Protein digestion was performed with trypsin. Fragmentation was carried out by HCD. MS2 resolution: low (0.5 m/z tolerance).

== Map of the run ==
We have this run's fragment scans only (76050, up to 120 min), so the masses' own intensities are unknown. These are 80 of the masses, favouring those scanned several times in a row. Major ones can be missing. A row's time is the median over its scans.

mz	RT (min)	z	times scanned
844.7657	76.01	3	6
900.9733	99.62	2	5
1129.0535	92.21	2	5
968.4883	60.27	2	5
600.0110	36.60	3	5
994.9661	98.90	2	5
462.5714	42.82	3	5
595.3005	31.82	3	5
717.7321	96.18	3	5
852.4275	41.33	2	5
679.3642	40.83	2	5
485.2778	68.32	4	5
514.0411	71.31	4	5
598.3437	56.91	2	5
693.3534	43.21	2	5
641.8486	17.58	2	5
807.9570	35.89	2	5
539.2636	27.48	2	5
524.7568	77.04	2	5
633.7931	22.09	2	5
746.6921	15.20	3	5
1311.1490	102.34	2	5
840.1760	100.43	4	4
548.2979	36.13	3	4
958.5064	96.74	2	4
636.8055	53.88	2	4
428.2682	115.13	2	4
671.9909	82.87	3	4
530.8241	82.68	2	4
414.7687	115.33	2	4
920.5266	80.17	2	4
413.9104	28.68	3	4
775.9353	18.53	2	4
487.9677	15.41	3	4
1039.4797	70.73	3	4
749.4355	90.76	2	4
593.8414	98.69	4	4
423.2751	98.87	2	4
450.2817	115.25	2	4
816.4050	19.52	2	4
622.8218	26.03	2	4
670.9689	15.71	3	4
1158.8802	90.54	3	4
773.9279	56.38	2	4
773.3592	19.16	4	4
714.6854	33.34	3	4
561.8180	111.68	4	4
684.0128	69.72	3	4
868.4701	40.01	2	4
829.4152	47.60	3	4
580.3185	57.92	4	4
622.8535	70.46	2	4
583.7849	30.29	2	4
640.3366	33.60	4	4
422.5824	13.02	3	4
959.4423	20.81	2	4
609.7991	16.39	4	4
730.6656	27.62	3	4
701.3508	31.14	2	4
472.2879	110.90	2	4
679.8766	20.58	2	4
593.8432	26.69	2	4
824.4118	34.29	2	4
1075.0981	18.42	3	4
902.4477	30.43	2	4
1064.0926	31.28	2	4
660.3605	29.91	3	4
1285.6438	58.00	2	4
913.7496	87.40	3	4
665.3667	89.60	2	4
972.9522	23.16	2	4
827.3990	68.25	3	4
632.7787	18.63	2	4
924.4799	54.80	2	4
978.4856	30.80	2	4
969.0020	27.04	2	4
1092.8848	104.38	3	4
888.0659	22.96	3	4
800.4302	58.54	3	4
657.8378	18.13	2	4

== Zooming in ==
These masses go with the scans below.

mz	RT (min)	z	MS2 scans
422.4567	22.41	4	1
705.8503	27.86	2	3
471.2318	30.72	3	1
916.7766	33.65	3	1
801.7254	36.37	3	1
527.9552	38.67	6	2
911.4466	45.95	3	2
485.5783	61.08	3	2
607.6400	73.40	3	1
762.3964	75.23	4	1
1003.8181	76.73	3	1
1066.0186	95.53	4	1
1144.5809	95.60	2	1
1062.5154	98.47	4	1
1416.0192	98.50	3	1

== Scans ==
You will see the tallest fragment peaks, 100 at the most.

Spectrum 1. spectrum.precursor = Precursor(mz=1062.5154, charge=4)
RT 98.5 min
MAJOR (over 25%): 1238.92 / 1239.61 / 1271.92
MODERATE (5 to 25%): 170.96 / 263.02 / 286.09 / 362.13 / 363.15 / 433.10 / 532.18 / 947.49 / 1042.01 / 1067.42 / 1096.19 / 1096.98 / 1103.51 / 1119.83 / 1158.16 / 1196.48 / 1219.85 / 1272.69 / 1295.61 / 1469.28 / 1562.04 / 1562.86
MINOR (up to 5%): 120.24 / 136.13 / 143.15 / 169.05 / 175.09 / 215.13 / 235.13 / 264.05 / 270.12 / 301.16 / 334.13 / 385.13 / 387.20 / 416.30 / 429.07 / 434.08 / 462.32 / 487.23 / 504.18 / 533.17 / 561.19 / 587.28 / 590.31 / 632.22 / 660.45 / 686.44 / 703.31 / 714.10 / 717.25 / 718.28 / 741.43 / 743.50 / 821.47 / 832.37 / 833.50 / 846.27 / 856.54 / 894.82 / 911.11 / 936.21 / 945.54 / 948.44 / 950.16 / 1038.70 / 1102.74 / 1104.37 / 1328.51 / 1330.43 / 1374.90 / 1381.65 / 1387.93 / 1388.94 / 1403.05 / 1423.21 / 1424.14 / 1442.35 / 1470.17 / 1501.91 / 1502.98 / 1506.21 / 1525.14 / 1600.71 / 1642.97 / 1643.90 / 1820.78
Match: FDVAVGANDAYGQYDENLVQRVPKDVFMGVDELQVGMR isolated at M+2
Reliability: moderate, 75%
Could also be: FDVAVGANDAYGQYDEN(+0.98)LVQRVPKDVFMGVDELQVGMR isolated at M+1 (very low, 5%); FDVAVGAN(+0.98)DAYGQYDENLVQRVPKDVFMGVDELQVGMR isolated at M+1 (very low, 5%); FDVAVGANDAYGQ(+0.98)YDENLVQRVPKDVFMGVDELQVGMR isolated at M+1 (very low, 5%)
Fragment assignments for the leading candidate:
| m/z | ion |
|---|---|
| 175.09 | y1 |
| 462.32 | y4 |
| 590.31 | y5 |
| 703.31 | y6 |
| 832.37 | y7 |
| 947.49 | y8 |
| 1103.51 | y10 |
| 1381.65 | y12 |
| 911.11 | y16²⁺ |
| 1038.70 | y18²⁺ |
| 1102.74 | y19²⁺ |
| 1330.43 | y23²⁺ |
| 1387.93 | y24²⁺ |
| 1469.28 | y25²⁺ |
| 1096.19 | y28³⁺ |
| 1119.83 | y29³⁺ |
| 1158.16 | y30³⁺ |
| 1219.85 | y32³⁺ |
| 1238.92 | y33³⁺ |
| 1271.92 | y34³⁺ |
| 263.02 | b2 |
| 362.13 | b3 |
| 433.10 | b4 |
| 532.18 | b5 |
| 235.13 | a2 |
| 334.13 | a3 |
| 136.13 | imm. Y |
| 434.08 | b4+i |
| 533.17 | b5+i |
| 948.44 | y8+i |
| 1104.37 | y10+i |

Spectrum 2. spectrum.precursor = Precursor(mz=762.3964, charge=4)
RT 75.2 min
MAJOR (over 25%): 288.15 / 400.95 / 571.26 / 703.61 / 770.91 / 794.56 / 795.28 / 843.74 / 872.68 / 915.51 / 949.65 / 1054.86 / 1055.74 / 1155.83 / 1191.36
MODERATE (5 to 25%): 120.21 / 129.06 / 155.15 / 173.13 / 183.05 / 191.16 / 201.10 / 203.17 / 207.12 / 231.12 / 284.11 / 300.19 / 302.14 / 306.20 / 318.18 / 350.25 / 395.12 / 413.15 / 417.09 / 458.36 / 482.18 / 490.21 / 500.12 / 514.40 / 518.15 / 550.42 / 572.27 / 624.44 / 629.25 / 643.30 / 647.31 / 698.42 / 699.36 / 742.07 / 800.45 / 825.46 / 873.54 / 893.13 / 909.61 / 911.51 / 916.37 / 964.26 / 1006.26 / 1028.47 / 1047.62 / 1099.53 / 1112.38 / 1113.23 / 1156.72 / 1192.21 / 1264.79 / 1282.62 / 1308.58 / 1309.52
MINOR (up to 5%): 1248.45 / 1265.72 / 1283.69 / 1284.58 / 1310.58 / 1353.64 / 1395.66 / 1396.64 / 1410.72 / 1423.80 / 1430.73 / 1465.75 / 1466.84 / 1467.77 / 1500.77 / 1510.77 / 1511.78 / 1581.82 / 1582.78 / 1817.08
Match: EATESFASDPILYRPVAVALDTKGPEIR isolated at M+1
Reliability: moderate, 75%
Fragment assignments:
| m/z | ion |
|---|---|
| 288.15 | y2 |
| 417.09 | y3 |
| 514.40 | y4 |
| 571.26 | y5 |
| 699.36 | y6 |
| 350.25 | y6²⁺ |
| 800.45 | y7 |
| 400.95 | y7²⁺ |
| 915.51 | y8 |
| 458.36 | y8²⁺ |
| 1028.47 | y9 |
| 1099.53 | y10 |
| 550.42 | y10²⁺ |
| 1465.75 | y14 |
| 893.13 | y16²⁺ |
| 949.65 | y17²⁺ |
| 1006.26 | y18²⁺ |
| 1054.86 | y19²⁺ |
| 703.61 | y19³⁺ |
| 1112.38 | y20²⁺ |
| 742.07 | y20³⁺ |
| 1155.83 | y21²⁺ |
| 770.91 | y21³⁺ |
| 1191.36 | y22²⁺ |
| 794.56 | y22³⁺ |
| 1264.79 | y23²⁺ |
| 843.74 | y23³⁺ |
| 1308.58 | y24²⁺ |
| 872.68 | y24³⁺ |
| 201.10 | b2 |
| 302.14 | b3 |
| 518.15 | b5 |
| 183.05 | b2-H2O |
| 284.11 | b3-H2O |
| 413.15 | b4-H2O |
| 500.12 | b5-H2O |
| 647.31 | b6-H2O |
| 173.13 | a2 |
| 490.21 | a5 |
| 1396.64 | a13 |
| 120.21 | imm. F |
| 572.27 | y5+i |
| 916.37 | y8+i |

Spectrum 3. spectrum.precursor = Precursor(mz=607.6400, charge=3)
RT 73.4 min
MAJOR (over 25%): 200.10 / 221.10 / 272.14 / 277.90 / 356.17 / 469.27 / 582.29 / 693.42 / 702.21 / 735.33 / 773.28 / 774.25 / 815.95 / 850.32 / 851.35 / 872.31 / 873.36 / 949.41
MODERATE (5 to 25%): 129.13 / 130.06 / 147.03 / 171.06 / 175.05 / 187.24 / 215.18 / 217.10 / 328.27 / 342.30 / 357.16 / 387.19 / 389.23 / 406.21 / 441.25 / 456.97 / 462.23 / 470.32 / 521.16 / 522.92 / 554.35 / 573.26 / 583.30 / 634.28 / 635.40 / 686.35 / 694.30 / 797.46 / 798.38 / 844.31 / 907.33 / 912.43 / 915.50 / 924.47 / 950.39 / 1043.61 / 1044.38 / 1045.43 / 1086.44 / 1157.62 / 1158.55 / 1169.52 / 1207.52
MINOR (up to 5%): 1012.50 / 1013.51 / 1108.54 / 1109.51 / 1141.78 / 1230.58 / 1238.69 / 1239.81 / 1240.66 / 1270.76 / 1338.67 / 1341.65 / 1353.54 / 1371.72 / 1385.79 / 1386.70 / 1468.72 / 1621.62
Match: ERSSLEAVVDTLDQMK
Reliability: very high, 98%
Fragment assignments:
| m/z | ion |
|---|---|
| 147.03 | y1 |
| 277.90 | y2 |
| 406.21 | y3 |
| 521.16 | y4 |
| 634.28 | y5 |
| 735.33 | y6 |
| 850.32 | y7 |
| 949.41 | y8 |
| 187.24 | b3²⁺ |
| 573.26 | b5 |
| 702.21 | b6 |
| 773.28 | b7 |
| 387.19 | b7²⁺ |
| 872.31 | b8 |
| 1086.44 | b10 |
| 356.17 | b3-NH3 |
| 1169.52 | b11-H2O |
| 774.25 | b7+i |
| 851.35 | y7+i |
| 873.36 | b8+i |
| 950.39 | y8+i |

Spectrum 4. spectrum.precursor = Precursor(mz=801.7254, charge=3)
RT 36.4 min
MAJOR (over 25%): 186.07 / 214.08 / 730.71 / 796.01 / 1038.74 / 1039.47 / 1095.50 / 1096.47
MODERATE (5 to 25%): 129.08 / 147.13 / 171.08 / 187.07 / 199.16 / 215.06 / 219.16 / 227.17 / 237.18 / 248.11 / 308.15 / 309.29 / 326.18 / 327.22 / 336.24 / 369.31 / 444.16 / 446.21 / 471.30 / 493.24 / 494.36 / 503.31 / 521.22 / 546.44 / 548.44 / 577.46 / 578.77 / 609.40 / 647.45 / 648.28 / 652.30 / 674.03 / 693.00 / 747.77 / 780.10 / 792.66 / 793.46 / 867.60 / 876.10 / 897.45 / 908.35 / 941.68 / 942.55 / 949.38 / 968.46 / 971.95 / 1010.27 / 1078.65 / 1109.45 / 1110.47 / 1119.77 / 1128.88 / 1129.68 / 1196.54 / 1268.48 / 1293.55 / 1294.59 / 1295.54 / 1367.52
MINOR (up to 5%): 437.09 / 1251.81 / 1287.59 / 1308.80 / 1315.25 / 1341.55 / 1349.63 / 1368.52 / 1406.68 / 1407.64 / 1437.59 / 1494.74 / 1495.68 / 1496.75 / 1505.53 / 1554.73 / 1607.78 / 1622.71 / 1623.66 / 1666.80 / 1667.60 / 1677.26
Match: NVLGHMQQGGSPTPFDRNFATK isolated at M+1
Reliability: moderate, 70%
Could also be: NVLGHMQQ(+0.98)GGSPTPFDRNFATK (very low, 10%); NVLGHMQQGGSPTPFDRN(+0.98)FATK (very low, 5%)
Fragment assignments for the leading candidate:
| m/z | ion |
|---|---|
| 147.13 | y1 |
| 248.11 | y2 |
| 1095.50 | y9 |
| 548.44 | y9²⁺ |
| 1196.54 | y10 |
| 1293.55 | y11 |
| 647.45 | y11²⁺ |
| 1437.59 | y13 |
| 1494.74 | y14 |
| 747.77 | y14²⁺ |
| 1622.71 | y15 |
| 876.10 | y16²⁺ |
| 941.68 | y17²⁺ |
| 1010.27 | y18²⁺ |
| 1038.74 | y19²⁺ |
| 693.00 | y19³⁺ |
| 730.71 | y20³⁺ |
| 214.08 | b2 |
| 327.22 | b3 |
| 521.22 | b5 |
| 652.30 | b6 |
| 908.35 | b8 |
| 1109.45 | b11 |
| 1666.80 | b16 |
| 129.08 | y1-H2O |
| 503.31 | b5-H2O |
| 546.44 | b11-H2O²⁺ |
| 186.07 | a2 |
| 1096.47 | y9+i |
| 1495.68 | y14+i |
| 1623.66 | y15+i |
| 1667.60 | b16+i |

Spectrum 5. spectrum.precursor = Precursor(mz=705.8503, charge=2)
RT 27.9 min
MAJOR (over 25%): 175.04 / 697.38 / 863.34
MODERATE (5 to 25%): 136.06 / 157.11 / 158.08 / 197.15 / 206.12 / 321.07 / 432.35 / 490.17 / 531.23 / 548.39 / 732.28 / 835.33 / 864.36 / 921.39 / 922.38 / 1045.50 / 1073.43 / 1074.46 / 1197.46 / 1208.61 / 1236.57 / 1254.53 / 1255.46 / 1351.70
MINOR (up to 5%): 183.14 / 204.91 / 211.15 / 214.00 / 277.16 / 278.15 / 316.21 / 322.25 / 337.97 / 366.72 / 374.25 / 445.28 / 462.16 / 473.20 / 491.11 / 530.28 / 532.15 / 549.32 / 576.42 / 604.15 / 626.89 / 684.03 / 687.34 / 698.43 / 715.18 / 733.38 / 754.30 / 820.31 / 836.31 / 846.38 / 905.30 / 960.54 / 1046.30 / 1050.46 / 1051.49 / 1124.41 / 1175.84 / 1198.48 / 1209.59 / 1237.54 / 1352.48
Match: RGFEGGQMPLYR
Reliability: very high, 99%
Fragment assignments:
| m/z | ion |
|---|---|
| 175.04 | y1 |
| 337.97 | y2 |
| 548.39 | y4 |
| 864.36 | y7 |
| 921.39 | y8 |
| 1050.46 | y9 |
| 1197.46 | y10 |
| 1254.53 | y11 |
| 214.00 | b2 |
| 490.17 | b4 |
| 604.15 | b6 |
| 732.28 | b7 |
| 863.34 | b8 |
| 1073.43 | b10 |
| 1236.57 | b11 |
| 157.11 | y1-H2O |
| 321.07 | y2-NH3 |
| 531.23 | y4-NH3 |
| 197.15 | b2-NH3 |
| 473.20 | b4-NH3 |
| 715.18 | b7-NH3 |
| 462.16 | a4 |
| 835.33 | a8 |
| 1045.50 | a10 |
| 1208.61 | a11 |
| 136.06 | imm. Y |
| 491.11 | b4+i |
| 532.15 | y4-NH3+i |
| 549.32 | y4+i |
| 733.38 | b7+i |
| 1051.49 | y9+i |
| 1074.46 | b10+i |
| 1198.48 | y10+i |
| 1255.46 | y11+i |

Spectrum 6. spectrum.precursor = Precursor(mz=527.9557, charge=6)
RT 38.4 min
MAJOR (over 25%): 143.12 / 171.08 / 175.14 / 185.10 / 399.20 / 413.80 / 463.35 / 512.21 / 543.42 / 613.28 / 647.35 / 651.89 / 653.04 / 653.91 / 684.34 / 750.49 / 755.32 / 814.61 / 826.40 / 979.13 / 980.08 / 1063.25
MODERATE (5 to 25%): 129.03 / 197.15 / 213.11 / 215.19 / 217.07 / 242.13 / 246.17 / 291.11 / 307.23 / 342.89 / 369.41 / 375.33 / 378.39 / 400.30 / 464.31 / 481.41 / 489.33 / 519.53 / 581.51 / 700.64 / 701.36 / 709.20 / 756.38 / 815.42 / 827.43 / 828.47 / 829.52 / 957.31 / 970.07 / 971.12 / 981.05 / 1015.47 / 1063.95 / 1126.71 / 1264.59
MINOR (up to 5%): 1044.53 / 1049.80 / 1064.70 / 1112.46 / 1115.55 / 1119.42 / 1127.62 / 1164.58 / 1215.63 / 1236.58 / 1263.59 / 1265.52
Match: GLKERYELHHHVQITDPAIVAAATLSHR
Reliability: very high, 99%
Fragment assignments:
| m/z | ion |
|---|---|
| 175.14 | y1 |
| 399.20 | y3 |
| 512.21 | y4 |
| 613.28 | y5 |
| 307.23 | y5²⁺ |
| 684.34 | y6 |
| 342.89 | y6²⁺ |
| 755.32 | y7 |
| 378.39 | y7²⁺ |
| 826.40 | y8 |
| 413.80 | y8²⁺ |
| 463.35 | y9²⁺ |
| 171.08 | b2 |
| 1126.71 | b9 |
| 1263.59 | b10 |
| 701.36 | b11²⁺ |
| 750.49 | b12²⁺ |
| 814.61 | b13²⁺ |
| 979.13 | b16²⁺ |
| 653.04 | b16³⁺ |
| 1063.25 | b18²⁺ |
| 709.20 | b18³⁺ |
| 1119.42 | b19²⁺ |
| 970.07 | b16-H2O²⁺ |
| 143.12 | a2 |
| 400.30 | y3+i |
| 756.38 | y7+i |
| 1127.62 | b9+i |

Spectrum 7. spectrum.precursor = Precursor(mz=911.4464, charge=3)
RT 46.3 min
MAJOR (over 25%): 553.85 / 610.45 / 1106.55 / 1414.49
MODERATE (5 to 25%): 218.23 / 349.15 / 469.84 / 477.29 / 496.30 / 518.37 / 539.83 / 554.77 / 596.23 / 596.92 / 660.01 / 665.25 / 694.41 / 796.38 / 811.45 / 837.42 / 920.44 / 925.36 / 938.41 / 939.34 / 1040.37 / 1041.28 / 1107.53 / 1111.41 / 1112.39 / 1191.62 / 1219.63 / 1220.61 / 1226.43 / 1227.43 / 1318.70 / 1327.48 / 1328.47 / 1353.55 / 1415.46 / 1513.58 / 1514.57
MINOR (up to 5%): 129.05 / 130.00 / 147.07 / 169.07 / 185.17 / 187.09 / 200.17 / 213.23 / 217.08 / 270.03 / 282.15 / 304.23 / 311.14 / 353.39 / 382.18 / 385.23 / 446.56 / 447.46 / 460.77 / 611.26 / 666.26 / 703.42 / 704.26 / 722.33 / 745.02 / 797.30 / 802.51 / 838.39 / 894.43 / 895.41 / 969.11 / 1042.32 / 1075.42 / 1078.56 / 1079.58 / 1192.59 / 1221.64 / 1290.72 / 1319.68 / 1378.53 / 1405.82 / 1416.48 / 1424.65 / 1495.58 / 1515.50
Match: LTHRLTDTPAIVSTDADEMSTQMAK
Reliability: very high, 99%
Fragment assignments:
| m/z | ion |
|---|---|
| 147.07 | y1 |
| 218.23 | y2 |
| 349.15 | y3 |
| 477.29 | y4 |
| 665.25 | y6 |
| 796.38 | y7 |
| 925.36 | y8 |
| 1040.37 | y9 |
| 1111.41 | y10 |
| 1226.43 | y11 |
| 1327.48 | y12 |
| 1414.49 | y13 |
| 1513.58 | y14 |
| 722.33 | b6 |
| 837.42 | b7 |
| 938.41 | b8 |
| 469.84 | b8²⁺ |
| 518.37 | b9²⁺ |
| 1106.55 | b10 |
| 553.85 | b10²⁺ |
| 1219.63 | b11 |
| 610.45 | b11²⁺ |
| 1318.70 | b12 |
| 660.01 | b12²⁺ |
| 1405.82 | b13 |
| 703.42 | b13²⁺ |
| 811.45 | b15²⁺ |
| 969.11 | b18²⁺ |
| 129.05 | y1-H2O |
| 1495.58 | y14-H2O |
| 920.44 | b8-H2O |
| 187.09 | a2 |
| 666.26 | y6+i |
| 797.30 | y7+i |
| 838.39 | b7+i |
| 1041.28 | y9+i |
| 1107.53 | b10+i |
| 1112.39 | y10+i |
| 1220.61 | b11+i |
| 1227.43 | y11+i |
| 1319.68 | b12+i |
| 1328.47 | y12+i |
| 1415.46 | y13+i |
| 1514.57 | y14+i |

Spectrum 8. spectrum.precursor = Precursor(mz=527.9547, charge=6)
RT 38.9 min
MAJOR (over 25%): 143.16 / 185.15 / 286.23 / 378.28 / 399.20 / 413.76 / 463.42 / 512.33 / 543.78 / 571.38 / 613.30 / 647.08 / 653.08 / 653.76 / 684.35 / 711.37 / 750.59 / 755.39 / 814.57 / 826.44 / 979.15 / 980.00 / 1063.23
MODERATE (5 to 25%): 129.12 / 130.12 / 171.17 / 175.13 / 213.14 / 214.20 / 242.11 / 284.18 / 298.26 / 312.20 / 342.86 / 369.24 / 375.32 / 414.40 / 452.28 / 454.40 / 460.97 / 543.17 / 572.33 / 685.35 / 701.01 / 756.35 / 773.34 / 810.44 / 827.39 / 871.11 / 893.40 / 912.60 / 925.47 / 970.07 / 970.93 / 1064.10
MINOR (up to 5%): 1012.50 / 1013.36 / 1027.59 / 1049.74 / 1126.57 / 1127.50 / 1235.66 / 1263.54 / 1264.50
The same precursor as scan 6. The peaks in common include scan 6's y5, y6, y6²⁺, y7, y7²⁺, y8, y8²⁺ and y9²⁺.
Match: GLKERYELHHHVQITDPAIVAAATLSHR
Reliability: very high, 99%
Fragment assignments:
| m/z | ion |
|---|---|
| 175.13 | y1 |
| 312.20 | y2 |
| 399.20 | y3 |
| 512.33 | y4 |
| 613.30 | y5 |
| 684.35 | y6 |
| 342.86 | y6²⁺ |
| 755.39 | y7 |
| 378.28 | y7²⁺ |
| 826.44 | y8 |
| 413.76 | y8²⁺ |
| 925.47 | y9 |
| 463.42 | y9²⁺ |
| 171.17 | b2 |
| 1126.57 | b9 |
| 1263.54 | b10 |
| 701.01 | b11²⁺ |
| 750.59 | b12²⁺ |
| 814.57 | b13²⁺ |
| 871.11 | b14²⁺ |
| 979.15 | b16²⁺ |
| 653.08 | b16³⁺ |
| 1027.59 | b17²⁺ |
| 1063.23 | b18²⁺ |
| 298.26 | y5-H2O²⁺ |
| 970.07 | b16-H2O²⁺ |
| 143.16 | a2 |
| 912.60 | b15-H2O²⁺ or y24³⁺ |
| 756.35 | y7+i |
| 827.39 | y8+i |
| 1127.50 | b9+i |

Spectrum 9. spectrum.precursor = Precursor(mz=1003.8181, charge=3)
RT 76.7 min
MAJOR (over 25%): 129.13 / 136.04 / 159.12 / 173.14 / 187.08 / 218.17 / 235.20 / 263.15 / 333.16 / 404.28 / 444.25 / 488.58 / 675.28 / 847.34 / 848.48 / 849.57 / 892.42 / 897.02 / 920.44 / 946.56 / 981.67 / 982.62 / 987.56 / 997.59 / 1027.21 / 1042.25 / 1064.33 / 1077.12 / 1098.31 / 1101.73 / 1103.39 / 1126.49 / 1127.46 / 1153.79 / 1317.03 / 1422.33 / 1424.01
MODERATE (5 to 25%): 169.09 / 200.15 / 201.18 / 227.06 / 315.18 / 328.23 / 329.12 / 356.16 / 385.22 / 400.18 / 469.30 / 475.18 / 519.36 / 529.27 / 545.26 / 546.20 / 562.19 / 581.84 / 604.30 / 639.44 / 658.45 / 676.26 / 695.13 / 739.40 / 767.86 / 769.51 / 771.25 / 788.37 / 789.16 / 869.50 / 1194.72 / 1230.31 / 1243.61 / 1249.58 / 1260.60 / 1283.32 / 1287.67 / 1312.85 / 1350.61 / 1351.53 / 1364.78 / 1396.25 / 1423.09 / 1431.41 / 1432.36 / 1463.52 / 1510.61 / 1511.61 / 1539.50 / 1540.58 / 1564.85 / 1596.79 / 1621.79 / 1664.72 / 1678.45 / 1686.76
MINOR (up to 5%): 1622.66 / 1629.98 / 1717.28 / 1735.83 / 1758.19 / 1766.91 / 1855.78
Match: TAM(+15.99)DDAWLKLVVDQEDADGRFATPEAK isolated at M+1
Reliability: very high, 99%
Fragment assignments:
| m/z | ion |
|---|---|
| 218.17 | y2 |
| 444.25 | y4 |
| 545.26 | y5 |
| 546.20 | y10²⁺ |
| 639.44 | y12²⁺ |
| 767.86 | y14²⁺ |
| 1101.73 | y20²⁺ |
| 1194.72 | y21²⁺ |
| 1230.31 | y22²⁺ |
| 1287.67 | y23²⁺ |
| 946.56 | y25³⁺ |
| 173.14 | b2 |
| 920.44 | b8 |
| 1260.60 | b11 |
| 1283.32 | b23²⁺ |
| 1396.25 | b25²⁺ |
| 129.13 | y1-H2O |
| 200.15 | y2-H2O |
| 1243.61 | b11-NH3 |
| 892.42 | a8 |
| 997.59 | parent-H2O³⁺ |
| 159.12 | imm. W |

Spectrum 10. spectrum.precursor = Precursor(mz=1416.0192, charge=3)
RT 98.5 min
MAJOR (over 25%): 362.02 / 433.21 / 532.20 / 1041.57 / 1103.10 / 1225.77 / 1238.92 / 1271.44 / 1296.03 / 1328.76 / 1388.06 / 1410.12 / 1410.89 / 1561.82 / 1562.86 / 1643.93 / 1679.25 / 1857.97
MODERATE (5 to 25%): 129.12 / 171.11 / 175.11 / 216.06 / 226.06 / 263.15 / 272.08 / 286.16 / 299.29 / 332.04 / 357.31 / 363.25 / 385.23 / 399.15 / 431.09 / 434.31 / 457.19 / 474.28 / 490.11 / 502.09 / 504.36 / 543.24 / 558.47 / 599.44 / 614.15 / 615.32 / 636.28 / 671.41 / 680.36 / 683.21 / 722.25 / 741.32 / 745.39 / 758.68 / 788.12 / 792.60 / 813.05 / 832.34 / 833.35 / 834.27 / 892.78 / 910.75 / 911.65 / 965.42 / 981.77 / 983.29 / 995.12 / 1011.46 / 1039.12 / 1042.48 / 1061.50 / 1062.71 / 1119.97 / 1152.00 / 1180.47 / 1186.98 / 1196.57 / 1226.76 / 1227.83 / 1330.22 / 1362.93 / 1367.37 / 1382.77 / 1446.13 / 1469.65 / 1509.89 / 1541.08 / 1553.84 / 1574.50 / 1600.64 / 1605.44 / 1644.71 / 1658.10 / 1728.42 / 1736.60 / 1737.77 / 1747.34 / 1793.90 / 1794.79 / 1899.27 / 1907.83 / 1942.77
Match: FDVAVGANDAYGQYDEN(+0.98)LVQRVPKDVFMGVDELQVGMR
Reliability: low, 40%
Could also be: FDVAVGANDAYGQYDENLVQRVPKDVFMGVDELQ(+0.98)VGMR (very low, 20%); FDVAVGANDAYGQ(+0.98)YDENLVQRVPKDVFMGVDELQVGMR (very low, 15%)
Fragment assignments for the leading candidate:
| m/z | ion |
|---|---|
| 175.11 | y1 |
| 832.34 | y7 |
| 474.28 | y8²⁺ |
| 1152.00 | y20²⁺ |
| 1388.06 | y24²⁺ |
| 1469.65 | y25²⁺ |
| 1561.82 | y27²⁺ |
| 1643.93 | y28²⁺ |
| 1679.25 | y29²⁺ |
| 1119.97 | y29³⁺ |
| 1736.60 | y30²⁺ |
| 1793.90 | y31²⁺ |
| 1857.97 | y33²⁺ |
| 1238.92 | y33³⁺ |
| 1907.83 | y34²⁺ |
| 1296.03 | y35³⁺ |
| 1328.76 | y36³⁺ |
| 263.15 | b2 |
| 362.02 | b3 |
| 433.21 | b4 |
| 532.20 | b5 |
| 1180.47 | b12 |
| 1600.64 | b29²⁺ |
| 1942.77 | y35²⁺ or b35²⁺ |
| 1410.12 | parent-H2O³⁺ |
| 434.31 | b4+i |

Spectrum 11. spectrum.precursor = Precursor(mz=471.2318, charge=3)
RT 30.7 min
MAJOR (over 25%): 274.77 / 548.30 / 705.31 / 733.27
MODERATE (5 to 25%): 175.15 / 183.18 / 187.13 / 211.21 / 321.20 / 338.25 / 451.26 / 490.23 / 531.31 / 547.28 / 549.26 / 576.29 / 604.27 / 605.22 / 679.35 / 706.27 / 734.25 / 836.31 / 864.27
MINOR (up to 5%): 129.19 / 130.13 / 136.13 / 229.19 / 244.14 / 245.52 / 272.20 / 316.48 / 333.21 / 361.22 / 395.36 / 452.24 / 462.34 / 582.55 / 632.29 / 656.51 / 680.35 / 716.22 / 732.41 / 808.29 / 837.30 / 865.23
Compared with scan 5, the neutral mass is about 0.99 Da heavier. Shared peaks include scan 5's b4, b6, y1, y2 and y4.
Match: RGFEGGQ(+0.98)MPLYR
Reliability: very high, 99%
Fragment assignments:
| m/z | ion |
|---|---|
| 175.15 | y1 |
| 338.25 | y2 |
| 451.26 | y3 |
| 548.30 | y4 |
| 679.35 | y5 |
| 808.29 | y6 |
| 361.22 | b3 |
| 490.23 | b4 |
| 547.28 | b5 |
| 604.27 | b6 |
| 733.27 | b7 |
| 864.27 | b8 |
| 321.20 | y2-NH3 |
| 531.31 | y4-NH3 |
| 129.19 | a1 |
| 333.21 | a3 |
| 705.31 | a7 |
| 136.13 | imm. Y |
| 452.24 | y3+i |
| 549.26 | y4+i |
| 605.22 | b6+i |
| 680.35 | y5+i |
| 734.25 | b7+i |
| 865.23 | b8+i |

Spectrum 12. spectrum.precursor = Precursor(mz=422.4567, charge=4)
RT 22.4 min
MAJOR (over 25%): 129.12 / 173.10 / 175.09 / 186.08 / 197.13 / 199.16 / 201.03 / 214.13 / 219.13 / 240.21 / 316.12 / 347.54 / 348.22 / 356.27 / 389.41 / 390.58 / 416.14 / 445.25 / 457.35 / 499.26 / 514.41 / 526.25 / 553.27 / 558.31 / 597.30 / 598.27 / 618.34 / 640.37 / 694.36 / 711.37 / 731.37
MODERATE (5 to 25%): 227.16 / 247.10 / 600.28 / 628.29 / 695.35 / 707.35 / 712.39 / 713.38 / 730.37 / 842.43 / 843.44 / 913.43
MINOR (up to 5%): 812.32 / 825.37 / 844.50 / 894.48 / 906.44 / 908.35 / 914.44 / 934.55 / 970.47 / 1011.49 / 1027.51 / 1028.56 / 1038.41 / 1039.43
Match: AEDMAAANAMASHLRK
Reliability: very high, 99%
Fragment assignments:
| m/z | ion |
|---|---|
| 416.14 | y3 |
| 553.27 | y4 |
| 640.37 | y5 |
| 711.37 | y6 |
| 356.27 | y6²⁺ |
| 842.43 | y7 |
| 913.43 | y8 |
| 457.35 | y8²⁺ |
| 1027.51 | y9 |
| 514.41 | y9²⁺ |
| 390.58 | y11³⁺ |
| 201.03 | b2 |
| 316.12 | b3 |
| 129.12 | y1-H2O |
| 825.37 | y7-NH3 |
| 173.10 | a2 |
| 712.39 | y6+i |
| 843.44 | y7+i |
| 914.44 | y8+i |
| 1028.56 | y9+i |

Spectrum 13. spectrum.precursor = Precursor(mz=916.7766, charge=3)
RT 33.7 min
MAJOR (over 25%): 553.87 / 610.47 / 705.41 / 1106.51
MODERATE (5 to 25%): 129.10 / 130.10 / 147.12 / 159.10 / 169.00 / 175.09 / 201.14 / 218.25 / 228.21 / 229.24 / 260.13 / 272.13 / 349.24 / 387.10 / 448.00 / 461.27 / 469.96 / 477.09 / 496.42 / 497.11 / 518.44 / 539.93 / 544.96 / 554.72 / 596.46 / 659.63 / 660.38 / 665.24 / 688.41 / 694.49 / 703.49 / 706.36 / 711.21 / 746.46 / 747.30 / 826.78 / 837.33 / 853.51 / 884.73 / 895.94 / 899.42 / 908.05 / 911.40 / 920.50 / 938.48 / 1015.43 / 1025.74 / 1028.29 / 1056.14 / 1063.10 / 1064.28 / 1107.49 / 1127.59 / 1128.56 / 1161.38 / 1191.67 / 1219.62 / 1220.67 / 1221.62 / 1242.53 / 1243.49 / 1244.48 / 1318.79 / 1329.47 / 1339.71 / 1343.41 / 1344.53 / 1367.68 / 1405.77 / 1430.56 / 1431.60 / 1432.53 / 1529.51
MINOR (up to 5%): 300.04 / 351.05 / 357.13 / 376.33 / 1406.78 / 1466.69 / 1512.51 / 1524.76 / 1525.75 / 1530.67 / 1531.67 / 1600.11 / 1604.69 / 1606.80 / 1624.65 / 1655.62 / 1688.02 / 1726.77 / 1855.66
Against scan 7, the neutral mass is about 15.99 Da heavier. Shared peaks include scan 7's b12²⁺, b13, b13²⁺, y1, y2, y3, y4 and y6. Moved by the same mass: that scan's y11 to 1242.53, y12 to 1343.41, y13 to 1430.56, y14 to 1529.51.
Match: LTHRLTDTPAIVSTDADEM(+15.99)STQMAK
Reliability: very high, 99%
Fragment assignments:
| m/z | ion |
|---|---|
| 147.12 | y1 |
| 218.25 | y2 |
| 349.24 | y3 |
| 175.09 | y3²⁺ |
| 477.09 | y4 |
| 665.24 | y6 |
| 1242.53 | y11 |
| 1343.41 | y12 |
| 1430.56 | y13 |
| 1529.51 | y14 |
| 1064.28 | y20²⁺ |
| 837.33 | b7 |
| 938.48 | b8 |
| 469.96 | b8²⁺ |
| 518.44 | b9²⁺ |
| 1106.51 | b10 |
| 553.87 | b10²⁺ |
| 1219.62 | b11 |
| 610.47 | b11²⁺ |
| 1318.79 | b12 |
| 660.38 | b12²⁺ |
| 1405.77 | b13 |
| 703.49 | b13²⁺ |
| 129.10 | y1-H2O |
| 201.14 | y2-NH3 |
| 1512.51 | y14-NH3 |
| 705.41 | b6-NH3 |
| 920.50 | b8-H2O |
| 694.49 | b13-H2O²⁺ or a6 |
| 1127.59 | y10 or b21-H2O²⁺ |
| 1191.67 | b22-H2O²⁺ or a11 |
| 1107.49 | b10+i |
| 1344.53 | y12+i |
| 1406.78 | b13+i |
| 1530.67 | y14+i |

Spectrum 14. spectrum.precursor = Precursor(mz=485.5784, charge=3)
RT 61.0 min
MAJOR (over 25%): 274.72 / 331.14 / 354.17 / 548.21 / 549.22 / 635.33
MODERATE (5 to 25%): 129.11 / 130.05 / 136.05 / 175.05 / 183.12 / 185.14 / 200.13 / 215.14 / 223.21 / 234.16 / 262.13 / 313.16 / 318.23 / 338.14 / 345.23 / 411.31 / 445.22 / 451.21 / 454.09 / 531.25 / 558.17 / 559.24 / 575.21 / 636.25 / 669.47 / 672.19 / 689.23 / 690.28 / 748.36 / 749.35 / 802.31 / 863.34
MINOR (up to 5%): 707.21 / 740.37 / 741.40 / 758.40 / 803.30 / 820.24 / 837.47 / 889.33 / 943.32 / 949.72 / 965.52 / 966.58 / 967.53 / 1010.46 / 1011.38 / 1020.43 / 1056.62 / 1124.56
Match: (+43.01)-MRNFDLSPLYR
Reliability: high, 90%
Fragment assignments:
| m/z | ion |
|---|---|
| 338.14 | y2 |
| 451.21 | y3 |
| 548.21 | y4 |
| 274.72 | y4²⁺ |
| 635.33 | y5 |
| 318.23 | y5²⁺ |
| 748.36 | y6 |
| 863.34 | y7 |
| 1010.46 | y8 |
| 1124.56 | y9 |
| 331.14 | b2 |
| 223.21 | b3²⁺ |
| 707.21 | b5 |
| 354.17 | b5²⁺ |
| 820.24 | b6 |
| 454.09 | b7²⁺ |
| 531.25 | y4-NH3 |
| 313.16 | b2-H2O |
| 575.21 | b4-NH3 |
| 689.23 | b5-H2O |
| 345.23 | b5-H2O²⁺ |
| 802.31 | b6-H2O |
| 889.33 | b7-H2O |
| 175.05 | y1 or b1 |
| 445.22 | b3 or b7-H2O²⁺ |
| 136.05 | imm. Y |
| 549.22 | y4+i |
| 636.25 | y5+i |
| 690.28 | b5-H2O+i |
| 749.35 | y6+i |

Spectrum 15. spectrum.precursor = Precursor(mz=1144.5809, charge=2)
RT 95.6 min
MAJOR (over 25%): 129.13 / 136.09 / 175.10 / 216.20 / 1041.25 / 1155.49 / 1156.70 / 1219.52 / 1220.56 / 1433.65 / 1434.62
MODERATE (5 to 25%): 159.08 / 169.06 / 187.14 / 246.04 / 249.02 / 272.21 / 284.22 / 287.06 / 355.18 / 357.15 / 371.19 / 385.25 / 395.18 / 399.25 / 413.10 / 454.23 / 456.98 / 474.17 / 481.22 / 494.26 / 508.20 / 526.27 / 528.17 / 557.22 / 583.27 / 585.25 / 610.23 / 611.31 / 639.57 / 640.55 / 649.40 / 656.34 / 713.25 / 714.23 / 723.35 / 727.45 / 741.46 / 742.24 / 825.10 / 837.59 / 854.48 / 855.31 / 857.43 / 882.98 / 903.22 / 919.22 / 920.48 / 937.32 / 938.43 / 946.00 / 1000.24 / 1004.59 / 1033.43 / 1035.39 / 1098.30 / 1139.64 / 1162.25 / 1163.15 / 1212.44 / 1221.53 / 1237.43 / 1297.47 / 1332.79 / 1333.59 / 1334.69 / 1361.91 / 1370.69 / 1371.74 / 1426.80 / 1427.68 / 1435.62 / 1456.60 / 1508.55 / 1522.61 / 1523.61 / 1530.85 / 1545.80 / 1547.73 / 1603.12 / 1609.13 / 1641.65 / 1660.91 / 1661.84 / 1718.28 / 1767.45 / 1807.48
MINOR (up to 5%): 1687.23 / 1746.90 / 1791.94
Match: NTPVSELITLGENM(+15.99)GLEN(+0.98)LAR
Reliability: high, 85%
Fragment assignments:
| m/z | ion |
|---|---|
| 175.10 | y1 |
| 246.04 | y2 |
| 474.17 | y4 |
| 920.48 | y8 |
| 1220.56 | y11 |
| 1333.59 | y12 |
| 1434.62 | y13 |
| 1547.73 | y14 |
| 1660.91 | y15 |
| 216.20 | b2 |
| 741.46 | b7 |
| 854.48 | b8 |
| 585.25 | y5-H2O |
| 1530.85 | y14-NH3 |
| 395.18 | b4-NH3 |
| 481.22 | b5-H2O |
| 610.23 | b6-H2O |
| 611.31 | b6-NH3 |
| 723.35 | b7-H2O |
| 1221.53 | y11+i |
| 1334.69 | y12+i |
| 1435.62 | y13+i |
| 1661.84 | y15+i |

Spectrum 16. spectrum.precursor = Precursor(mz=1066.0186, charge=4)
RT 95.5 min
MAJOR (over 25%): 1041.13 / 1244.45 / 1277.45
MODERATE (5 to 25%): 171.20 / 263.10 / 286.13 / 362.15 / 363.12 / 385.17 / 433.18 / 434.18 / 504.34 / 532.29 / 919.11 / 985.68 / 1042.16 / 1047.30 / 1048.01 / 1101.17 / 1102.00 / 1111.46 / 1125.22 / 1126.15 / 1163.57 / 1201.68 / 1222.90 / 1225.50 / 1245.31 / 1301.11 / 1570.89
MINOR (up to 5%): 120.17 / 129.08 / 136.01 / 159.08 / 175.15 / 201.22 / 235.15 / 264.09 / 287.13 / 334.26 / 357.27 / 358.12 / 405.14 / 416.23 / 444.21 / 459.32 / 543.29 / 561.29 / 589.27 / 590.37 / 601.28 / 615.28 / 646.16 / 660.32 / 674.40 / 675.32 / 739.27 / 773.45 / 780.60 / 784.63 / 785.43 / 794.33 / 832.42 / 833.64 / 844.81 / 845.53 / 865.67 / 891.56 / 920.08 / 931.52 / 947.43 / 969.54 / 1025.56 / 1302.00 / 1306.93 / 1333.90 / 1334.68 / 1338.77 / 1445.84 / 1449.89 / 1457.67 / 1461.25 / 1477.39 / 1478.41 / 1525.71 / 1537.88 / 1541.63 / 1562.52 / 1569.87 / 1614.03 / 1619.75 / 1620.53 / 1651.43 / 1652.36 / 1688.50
Match: FDVAVGANDAYGQYDENLVQRVPKDVFM(+15.99)GVDELQVGMR
Reliability: very high, 99%
Fragment assignments:
| m/z | ion |
|---|---|
| 175.15 | y1 |
| 590.37 | y5 |
| 832.42 | y7 |
| 947.43 | y8 |
| 919.11 | y16²⁺ |
| 1477.39 | y25²⁺ |
| 1569.87 | y27²⁺ |
| 1125.22 | y29³⁺ |
| 1201.68 | y31³⁺ |
| 1277.45 | y34³⁺ |
| 263.10 | b2 |
| 362.15 | b3 |
| 433.18 | b4 |
| 532.29 | b5 |
| 589.27 | b6 |
| 660.32 | b7 |
| 444.21 | y4-H2O |
| 235.15 | a2 |
| 561.29 | a6 |
| 1041.13 | y27-H2O³⁺ or y27-NH3³⁺ |
| 1102.00 | y19-NH3²⁺ or y19-H2O²⁺ |
| 1163.57 | b21²⁺ or b12-NH3 |
| 136.01 | imm. Y |
| 434.18 | b4+i |

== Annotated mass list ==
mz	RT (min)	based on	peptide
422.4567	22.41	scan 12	AEDMAAANAMASHLRK
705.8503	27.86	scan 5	RGFEGGQMPLYR
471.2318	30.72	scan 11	RGFEGGQ(+0.98)MPLYR
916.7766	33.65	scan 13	LTHRLTDTPAIVSTDADEM(+15.99)STQMAK
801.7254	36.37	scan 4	NVLGHMQQGGSPTPFDRNFATK isolated at M+1 (modification uncertain)
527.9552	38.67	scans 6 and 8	GLKERYELHHHVQITDPAIVAAATLSHR
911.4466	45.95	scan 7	LTHRLTDTPAIVSTDADEMSTQMAK
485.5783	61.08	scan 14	(+43.01)-MRNFDLSPLYR
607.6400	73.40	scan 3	ERSSLEAVVDTLDQMK
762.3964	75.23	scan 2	EATESFASDPILYRPVAVALDTKGPEIR isolated at M+1 (uncertain)
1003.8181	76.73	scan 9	TAM(+15.99)DDAWLKLVVDQEDADGRFATPEAK isolated at M+1
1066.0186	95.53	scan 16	FDVAVGANDAYGQYDENLVQRVPKDVFM(+15.99)GVDELQVGMR
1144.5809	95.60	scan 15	NTPVSELITLGENM(+15.99)GLEN(+0.98)LAR
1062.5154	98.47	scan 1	FDVAVGANDAYGQYDENLVQRVPKDVFMGVDELQVGMR isolated at M+2 (uncertain)
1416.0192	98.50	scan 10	FDVAVGANDAYGQYDEN(+0.98)LVQRVPKDVFMGVDELQVGMR (only a guess)